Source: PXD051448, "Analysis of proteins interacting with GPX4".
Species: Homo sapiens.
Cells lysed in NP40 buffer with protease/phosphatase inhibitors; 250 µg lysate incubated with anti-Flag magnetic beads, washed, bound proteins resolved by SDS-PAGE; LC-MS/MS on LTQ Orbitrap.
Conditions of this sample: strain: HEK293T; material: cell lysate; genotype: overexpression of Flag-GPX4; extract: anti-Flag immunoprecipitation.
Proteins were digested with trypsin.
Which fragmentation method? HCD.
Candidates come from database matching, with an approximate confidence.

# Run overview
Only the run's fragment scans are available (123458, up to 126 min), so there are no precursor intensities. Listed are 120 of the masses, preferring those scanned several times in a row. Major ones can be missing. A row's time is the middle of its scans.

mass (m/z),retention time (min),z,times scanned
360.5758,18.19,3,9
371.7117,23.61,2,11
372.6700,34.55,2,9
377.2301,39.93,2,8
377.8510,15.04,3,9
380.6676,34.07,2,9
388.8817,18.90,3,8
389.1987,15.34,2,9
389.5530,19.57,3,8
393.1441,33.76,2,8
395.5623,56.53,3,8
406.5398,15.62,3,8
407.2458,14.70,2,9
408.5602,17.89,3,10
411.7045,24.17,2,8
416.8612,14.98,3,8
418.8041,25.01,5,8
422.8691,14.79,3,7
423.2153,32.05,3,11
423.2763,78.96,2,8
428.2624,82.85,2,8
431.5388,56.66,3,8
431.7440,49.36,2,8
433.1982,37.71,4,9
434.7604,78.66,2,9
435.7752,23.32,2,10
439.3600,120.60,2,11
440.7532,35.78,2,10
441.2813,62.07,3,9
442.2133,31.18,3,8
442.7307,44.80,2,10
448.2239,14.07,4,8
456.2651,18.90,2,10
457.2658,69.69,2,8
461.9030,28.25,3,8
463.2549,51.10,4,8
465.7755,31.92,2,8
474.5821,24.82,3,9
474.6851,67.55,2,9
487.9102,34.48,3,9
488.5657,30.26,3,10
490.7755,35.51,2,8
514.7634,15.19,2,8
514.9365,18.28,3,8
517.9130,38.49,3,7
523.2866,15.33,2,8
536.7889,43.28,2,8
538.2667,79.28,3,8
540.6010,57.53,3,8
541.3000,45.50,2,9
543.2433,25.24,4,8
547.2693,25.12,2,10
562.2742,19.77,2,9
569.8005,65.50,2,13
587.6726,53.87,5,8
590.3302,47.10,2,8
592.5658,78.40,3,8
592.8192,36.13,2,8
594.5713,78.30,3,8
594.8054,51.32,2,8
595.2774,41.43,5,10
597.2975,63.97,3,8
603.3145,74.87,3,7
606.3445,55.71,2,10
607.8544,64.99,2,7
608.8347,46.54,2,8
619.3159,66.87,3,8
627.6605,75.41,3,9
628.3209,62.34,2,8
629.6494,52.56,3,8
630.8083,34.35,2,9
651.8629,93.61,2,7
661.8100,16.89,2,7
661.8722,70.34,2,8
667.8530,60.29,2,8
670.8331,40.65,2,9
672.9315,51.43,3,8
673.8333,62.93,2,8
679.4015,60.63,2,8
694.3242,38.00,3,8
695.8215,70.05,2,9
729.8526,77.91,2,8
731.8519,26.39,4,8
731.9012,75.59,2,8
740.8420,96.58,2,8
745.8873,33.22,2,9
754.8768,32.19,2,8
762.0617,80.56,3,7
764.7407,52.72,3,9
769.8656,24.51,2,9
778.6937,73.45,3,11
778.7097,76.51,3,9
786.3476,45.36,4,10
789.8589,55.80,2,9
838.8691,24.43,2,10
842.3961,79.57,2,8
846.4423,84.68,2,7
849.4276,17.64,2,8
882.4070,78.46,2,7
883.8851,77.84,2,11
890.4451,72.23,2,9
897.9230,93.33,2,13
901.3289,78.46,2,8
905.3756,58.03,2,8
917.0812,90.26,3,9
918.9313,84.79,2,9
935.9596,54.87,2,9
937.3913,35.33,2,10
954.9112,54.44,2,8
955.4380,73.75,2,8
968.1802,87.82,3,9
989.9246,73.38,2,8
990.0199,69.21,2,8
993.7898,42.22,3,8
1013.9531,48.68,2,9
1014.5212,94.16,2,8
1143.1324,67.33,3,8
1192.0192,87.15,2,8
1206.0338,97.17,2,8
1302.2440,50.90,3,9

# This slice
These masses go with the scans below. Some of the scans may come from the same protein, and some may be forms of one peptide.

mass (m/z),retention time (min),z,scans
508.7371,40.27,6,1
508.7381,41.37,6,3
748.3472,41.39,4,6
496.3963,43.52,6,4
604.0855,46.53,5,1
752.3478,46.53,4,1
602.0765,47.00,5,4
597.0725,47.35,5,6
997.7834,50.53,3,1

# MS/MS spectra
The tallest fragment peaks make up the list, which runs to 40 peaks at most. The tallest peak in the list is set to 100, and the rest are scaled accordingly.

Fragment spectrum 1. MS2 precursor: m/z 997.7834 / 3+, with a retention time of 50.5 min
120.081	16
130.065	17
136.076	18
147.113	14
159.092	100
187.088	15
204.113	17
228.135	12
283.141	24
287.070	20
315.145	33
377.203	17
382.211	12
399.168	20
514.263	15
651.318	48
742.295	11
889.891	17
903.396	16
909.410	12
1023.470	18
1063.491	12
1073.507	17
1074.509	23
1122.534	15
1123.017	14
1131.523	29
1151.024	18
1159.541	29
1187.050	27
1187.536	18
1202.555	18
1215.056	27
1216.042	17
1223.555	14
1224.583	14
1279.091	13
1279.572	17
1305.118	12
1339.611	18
Sequences that fit:
* ETWQQGNTFTC[Carbamidomethyl]SVLHEGLHN[Deamidated]HHTEK (probable, 85%)
Matched peaks:
120.081	immonium F
130.065	y2-NH3++
147.113	y1
159.092	immonium W
315.145	int WQ
377.203	y3
399.168	b3-H2O
514.263	y4
651.318	y5
903.396	y7
1073.507	y9
1074.509	y18++
1123.017	y19-NH3++
1131.523	y19++
1151.024	y20-H2O++
1202.555	y10
1215.056	y21-H2O++
1279.091	y22-H2O++
1279.572	y22-NH3++
1339.611	y11

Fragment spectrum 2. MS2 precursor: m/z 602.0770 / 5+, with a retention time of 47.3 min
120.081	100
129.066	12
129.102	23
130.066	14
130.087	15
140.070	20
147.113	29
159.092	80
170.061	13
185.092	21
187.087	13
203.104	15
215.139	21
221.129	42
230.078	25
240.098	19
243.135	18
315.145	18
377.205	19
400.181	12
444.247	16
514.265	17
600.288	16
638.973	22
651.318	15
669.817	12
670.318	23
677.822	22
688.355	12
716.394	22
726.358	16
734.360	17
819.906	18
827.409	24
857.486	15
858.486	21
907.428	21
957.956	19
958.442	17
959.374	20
Sequences that fit:
* ETWQQGNTFTC[Carbamidomethyl]SVLHEGLH[Oxidation]NHHTEK (unlikely, 15%)
* ETWQQGNTFTC[Carbamidomethyl]SVLH[Oxidation]EGLHNHHTEK (unlikely, 15%)
* ETWQQGNTFTC[Carbamidomethyl]SVLHEGLHNH[Oxidation]HTEK (unlikely, 10%)
Localization is not certain.
Matched peaks (first sequence):
120.081	immonium F
129.102	y1-H2O
130.066	y2-NH3++
130.087	y1-NH3
147.113	y1
159.092	immonium W
203.104	a2
315.145	int WQ
377.205	y3
514.265	y4
600.288	y10-H2O++
638.973	y16+++
651.318	y5
677.822	y11++
734.360	y12++
827.409	y14++
907.428	y15++
957.956	y16++

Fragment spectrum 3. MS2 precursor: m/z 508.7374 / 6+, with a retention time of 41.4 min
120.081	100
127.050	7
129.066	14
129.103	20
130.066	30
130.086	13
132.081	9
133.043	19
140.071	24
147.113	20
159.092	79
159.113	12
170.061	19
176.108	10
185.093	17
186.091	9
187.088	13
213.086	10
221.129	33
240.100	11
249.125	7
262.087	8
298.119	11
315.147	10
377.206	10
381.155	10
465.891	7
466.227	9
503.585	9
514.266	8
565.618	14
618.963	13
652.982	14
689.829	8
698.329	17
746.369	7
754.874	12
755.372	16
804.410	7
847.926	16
Sequences that fit:
* ETWQQGNTFTC[Carbamidomethyl]SVLHEGLHNH[Carbamidomethyl]HTEK (unlikely, 10%)
* ETWQQGNTFTC[Carbamidomethyl]SVLHEGLH[Carbamidomethyl]NHHTEK (unlikely, 10%)
* ETWQQGNTFTC[Carbamidomethyl]SVLH[Carbamidomethyl]EGLHNHHTEK (unlikely, 10%)
Localization is not certain.
Matched peaks (first sequence):
120.081	immonium F
129.103	y1-H2O
130.086	y1-NH3
133.043	immonium C(cam)
147.113	y1
159.092	immonium W
213.086	b2-H2O
249.125	y4-NH3++
262.087	int TC[Carbamidomethyl]
315.147	int WQ
377.206	y3
465.891	y11+++
466.227	y11+++ M+1
503.585	y12+++
514.266	y4
565.618	y14+++
618.963	y15+++
698.329	y11++
754.874	y12++
755.372	y12++ M+1
804.410	y13++
847.926	y14++

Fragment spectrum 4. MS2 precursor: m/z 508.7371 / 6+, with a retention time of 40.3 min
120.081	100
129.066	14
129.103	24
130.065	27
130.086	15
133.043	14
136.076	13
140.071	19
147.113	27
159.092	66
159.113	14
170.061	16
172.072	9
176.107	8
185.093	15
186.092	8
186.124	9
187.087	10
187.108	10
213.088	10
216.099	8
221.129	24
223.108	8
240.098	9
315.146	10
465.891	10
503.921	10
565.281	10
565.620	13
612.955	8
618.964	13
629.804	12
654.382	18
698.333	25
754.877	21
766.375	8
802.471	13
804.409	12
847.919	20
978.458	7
Sequences that fit:
* ETWQQGNTFTC[Carbamidomethyl]SVLHEGLHNH[Carbamidomethyl]HTEK (unlikely, 10%)
* ETWQQGNTFTC[Carbamidomethyl]SVLHEGLHNHH[Carbamidomethyl]TEK (unlikely, 10%)
* ETWQQGNTFTC[Carbamidomethyl]SVLHEGLH[Carbamidomethyl]NHHTEK (unlikely, 10%)
Localization is not certain.
Matched peaks (first sequence):
120.081	immonium F
129.103	y1-H2O
130.086	y1-NH3
133.043	immonium C(cam)
147.113	y1
159.092	immonium W
159.113	int SV-CO
172.072	int GN
187.108	int SV
213.088	b2-H2O
216.099	int NT
315.146	int WQ
465.891	y11+++
565.281	y9++
565.620	y14+++
618.964	y15+++
629.804	y10++
698.333	y11++
754.877	y12++
804.409	y13++
847.919	y14++
978.458	y16++

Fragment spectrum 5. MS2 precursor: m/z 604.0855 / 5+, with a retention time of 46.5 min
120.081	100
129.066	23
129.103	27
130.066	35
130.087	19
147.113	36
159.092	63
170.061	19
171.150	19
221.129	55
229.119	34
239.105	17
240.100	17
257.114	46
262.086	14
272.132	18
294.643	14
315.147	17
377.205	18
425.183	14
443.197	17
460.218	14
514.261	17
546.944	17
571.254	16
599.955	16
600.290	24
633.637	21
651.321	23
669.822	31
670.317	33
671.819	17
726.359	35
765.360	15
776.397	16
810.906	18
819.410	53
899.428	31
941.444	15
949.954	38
Relative to scan 1, the neutral mass is about 25.06 Da heavier. Shared peaks include that scan's y1, y3, y4 and y5.
Sequences that fit:
* [Delta:H(2)C(2)]-ETWQQGNTFTC[Carbamidomethyl]SVLHEGLHNHHTEK (probable, 90%)
Matched peaks:
120.081	immonium F
129.103	y1-H2O
130.066	y2-NH3++
130.087	y1-NH3
147.113	y1
159.092	immonium W
229.119	a2
239.105	b2-H2O
257.114	b2
262.086	int TC[Carbamidomethyl]
315.147	int WQ
377.205	y3
425.183	b3-H2O
443.197	b3
514.261	y4
571.254	b4
599.955	y15+++
600.290	y15+++ M+1
633.637	y16+++
651.321	y5
669.822	y11++
726.359	y12++
765.360	y6
810.906	y14-NH3++
819.410	y14++
899.428	y15++
941.444	y16-NH3++
949.954	y16++

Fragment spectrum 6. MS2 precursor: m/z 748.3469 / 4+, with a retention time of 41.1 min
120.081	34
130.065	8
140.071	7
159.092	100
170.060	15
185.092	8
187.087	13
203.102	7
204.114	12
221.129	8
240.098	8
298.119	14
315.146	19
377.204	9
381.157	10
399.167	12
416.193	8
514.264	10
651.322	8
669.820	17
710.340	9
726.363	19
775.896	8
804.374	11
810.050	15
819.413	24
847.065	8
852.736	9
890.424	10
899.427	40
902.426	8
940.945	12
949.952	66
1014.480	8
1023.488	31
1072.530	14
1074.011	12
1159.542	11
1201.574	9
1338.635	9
Compared with scan 1, this peptide measures about 0.97 Da lighter. Shared peaks include that scan's y3, y4 and y5. Moved by the same mass, divided by the ion's charge: scan 1's y7 to 902.426, y9 to 1072.530, y10 to 1201.574, y11 to 1338.635, y18++ to 1074.011.
Sequences that fit:
* ETWQQGNTFTC[Carbamidomethyl]SVLHEGLHNHHTEK (confident, 99%)
Matched peaks:
120.081	immonium F
159.092	immonium W
203.102	a2
315.146	int WQ
377.204	y3
399.167	b3-H2O
416.193	int TWQ
514.264	y4
651.322	y5
669.820	y11++
726.363	y12++
775.896	y13++
819.413	y14++
890.424	y15-H2O++
899.427	y15++
902.426	y7
940.945	y16-H2O++
949.952	y16++
1014.480	y17-H2O++
1023.488	y17++
1072.530	y9
1074.011	y18++
1159.542	y20++
1201.574	y10
1338.635	y11

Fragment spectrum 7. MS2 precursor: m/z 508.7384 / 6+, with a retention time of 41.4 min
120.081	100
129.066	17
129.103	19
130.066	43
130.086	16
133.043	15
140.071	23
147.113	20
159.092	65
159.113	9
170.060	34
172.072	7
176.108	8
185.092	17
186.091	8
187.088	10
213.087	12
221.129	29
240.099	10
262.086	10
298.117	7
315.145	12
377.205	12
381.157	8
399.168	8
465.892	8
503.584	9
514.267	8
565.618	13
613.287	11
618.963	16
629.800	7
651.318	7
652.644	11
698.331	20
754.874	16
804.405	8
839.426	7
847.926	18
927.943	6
Sequences that fit:
* ETWQQGNTFTC[Carbamidomethyl]SVLHEGLH[Carbamidomethyl]NHHTEK (unlikely, 20%)
* ETWQQGNTFTC[Carbamidomethyl]SVLHEGLHNH[Carbamidomethyl]HTEK (unlikely, 5%)
* ETWQQGNTFTC[Carbamidomethyl]SVLHE[Carbamidomethyl]GLHNHHTEK (unlikely, 5%)
Localization is not certain.
Matched peaks (first sequence):
120.081	immonium F
129.103	y1-H2O
130.086	y1-NH3
133.043	immonium C(cam)
147.113	y1
159.092	immonium W
172.072	int GN
213.087	b2-H2O
262.086	int TC[Carbamidomethyl]
315.145	int WQ
377.205	y3
399.168	b3-H2O
465.892	y11+++
503.584	y12+++
514.267	y4
565.618	y14+++
618.963	y15+++
629.800	y10++
651.318	y5
652.644	y16+++
698.331	y11++
754.874	y12++
804.405	y13++
847.926	y14++
927.943	y15++

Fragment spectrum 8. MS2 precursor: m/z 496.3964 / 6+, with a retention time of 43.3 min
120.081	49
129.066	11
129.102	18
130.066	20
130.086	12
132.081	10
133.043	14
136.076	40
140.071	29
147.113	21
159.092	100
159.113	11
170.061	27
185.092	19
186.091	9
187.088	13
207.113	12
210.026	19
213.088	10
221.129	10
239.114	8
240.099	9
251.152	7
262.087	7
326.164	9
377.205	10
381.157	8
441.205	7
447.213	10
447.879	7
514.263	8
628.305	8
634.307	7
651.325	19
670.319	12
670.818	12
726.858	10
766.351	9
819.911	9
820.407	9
Sequences that fit:
* ETWQQGN[Ammonia-loss]TFTC[Carbamidomethyl]SVLHEGLHNHHTEK (unlikely, 10%)
* ETWQQGNTFTC[Carbamidomethyl]SVLHEGLHN[Ammonia-loss]HHTEK (unlikely, 10%)
* ETWQ[Ammonia-loss]QGNTFTC[Carbamidomethyl]SVLHEGLHNHHTEK (unlikely, 5%)
* ETWQQ[Ammonia-loss]GNTFTC[Carbamidomethyl]SVLHEGLHNHHTEK (unlikely, 5%)
Localization is not certain.
Matched peaks (first sequence):
120.081	immonium F
129.102	y1-H2O
130.086	y1-NH3
133.043	immonium C(cam)
147.113	y1
159.092	immonium W
213.088	b2-H2O
239.114	int HT
251.152	int LH
262.087	int TC[Carbamidomethyl]
326.164	y5++
377.205	y3
514.263	y4
651.325	y5

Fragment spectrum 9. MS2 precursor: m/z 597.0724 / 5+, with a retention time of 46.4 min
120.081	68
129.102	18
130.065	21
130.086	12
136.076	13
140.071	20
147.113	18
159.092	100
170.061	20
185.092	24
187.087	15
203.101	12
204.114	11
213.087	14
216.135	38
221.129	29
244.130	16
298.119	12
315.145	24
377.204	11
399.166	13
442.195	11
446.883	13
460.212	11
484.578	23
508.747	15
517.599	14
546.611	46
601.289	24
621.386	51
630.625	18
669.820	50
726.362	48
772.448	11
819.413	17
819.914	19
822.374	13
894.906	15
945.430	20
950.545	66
Sequences that fit:
* ETWQQGNTFTC[Trioxidation]SVLHEGLHNHHTEK (possible, 40%)
Matched peaks:
120.081	immonium F
129.102	y1-H2O
130.086	y1-NH3
147.113	y1
159.092	immonium W
203.101	a2
213.087	b2-H2O
315.145	int WQ
377.204	y3
399.166	b3-H2O
446.883	y11+++
484.578	y12+++
517.599	y13+++
546.611	y14+++
601.289	y10++
630.625	y16+++
669.820	y11++
726.362	y12++
819.413	y14++
819.914	y14++ M+1
894.906	y15++
945.430	y16++

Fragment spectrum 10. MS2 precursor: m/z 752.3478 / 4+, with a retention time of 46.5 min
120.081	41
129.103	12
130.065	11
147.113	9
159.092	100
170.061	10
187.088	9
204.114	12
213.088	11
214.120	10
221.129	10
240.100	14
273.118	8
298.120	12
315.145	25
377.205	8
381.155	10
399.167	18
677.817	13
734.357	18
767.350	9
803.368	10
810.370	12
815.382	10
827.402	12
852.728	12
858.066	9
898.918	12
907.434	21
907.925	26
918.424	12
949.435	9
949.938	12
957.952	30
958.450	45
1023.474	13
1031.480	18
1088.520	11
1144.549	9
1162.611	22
Sequences that fit:
* ETWQQGNTFTC[Carbamidomethyl]SVLHEGLHNH[Oxidation]HTEK (unlikely, 15%)
* ETWQQGNTFTC[Carbamidomethyl]SVLHEGLHNHH[Oxidation]TEK (unlikely, 15%)
* ETWQQGNTFTC[Carbamidomethyl]SVLHEGLH[Oxidation]NHHTEK (unlikely, 10%)
Localization is not certain.
Matched peaks (first sequence):
120.081	immonium F
129.103	y1-H2O
147.113	y1
159.092	immonium W
213.088	b2-H2O
273.118	int GNT
315.145	int WQ
377.205	y3
399.167	b3-H2O
677.817	y11++
734.357	y12++
827.402	y14++
898.918	y15-NH3++
907.434	y15++
918.424	y7
949.435	y16-NH3++
949.938	y16-NH3++ M+1
957.952	y16++
958.450	y16++ M+1
1031.480	y17++
1088.520	y9

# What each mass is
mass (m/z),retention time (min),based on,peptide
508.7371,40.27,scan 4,ETWQQGNTFTC[Carbamidomethyl]SVLHEGLHNH[Carbamidomethyl]HTEK (only a guess)
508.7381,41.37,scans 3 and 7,ETWQQGNTFTC[Carbamidomethyl]SVLHEGLH[Carbamidomethyl]NHHTEK (only a guess)
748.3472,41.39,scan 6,ETWQQGNTFTC[Carbamidomethyl]SVLHEGLHNHHTEK
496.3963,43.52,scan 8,ETWQQGN[Ammonia-loss]TFTC[Carbamidomethyl]SVLHEGLHNHHTEK (only a guess)
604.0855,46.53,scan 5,[Delta:H(2)C(2)]-ETWQQGNTFTC[Carbamidomethyl]SVLHEGLHNHHTEK
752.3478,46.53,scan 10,ETWQQGNTFTC[Carbamidomethyl]SVLHEGLHNH[Oxidation]HTEK (only a guess)
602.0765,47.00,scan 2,ETWQQGNTFTC[Carbamidomethyl]SVLHEGLH[Oxidation]NHHTEK (only a guess)
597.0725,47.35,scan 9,ETWQQGNTFTC[Trioxidation]SVLHEGLHNHHTEK (only a guess)
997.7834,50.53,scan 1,ETWQQGNTFTC[Carbamidomethyl]SVLHEGLHN[Deamidated]HHTEK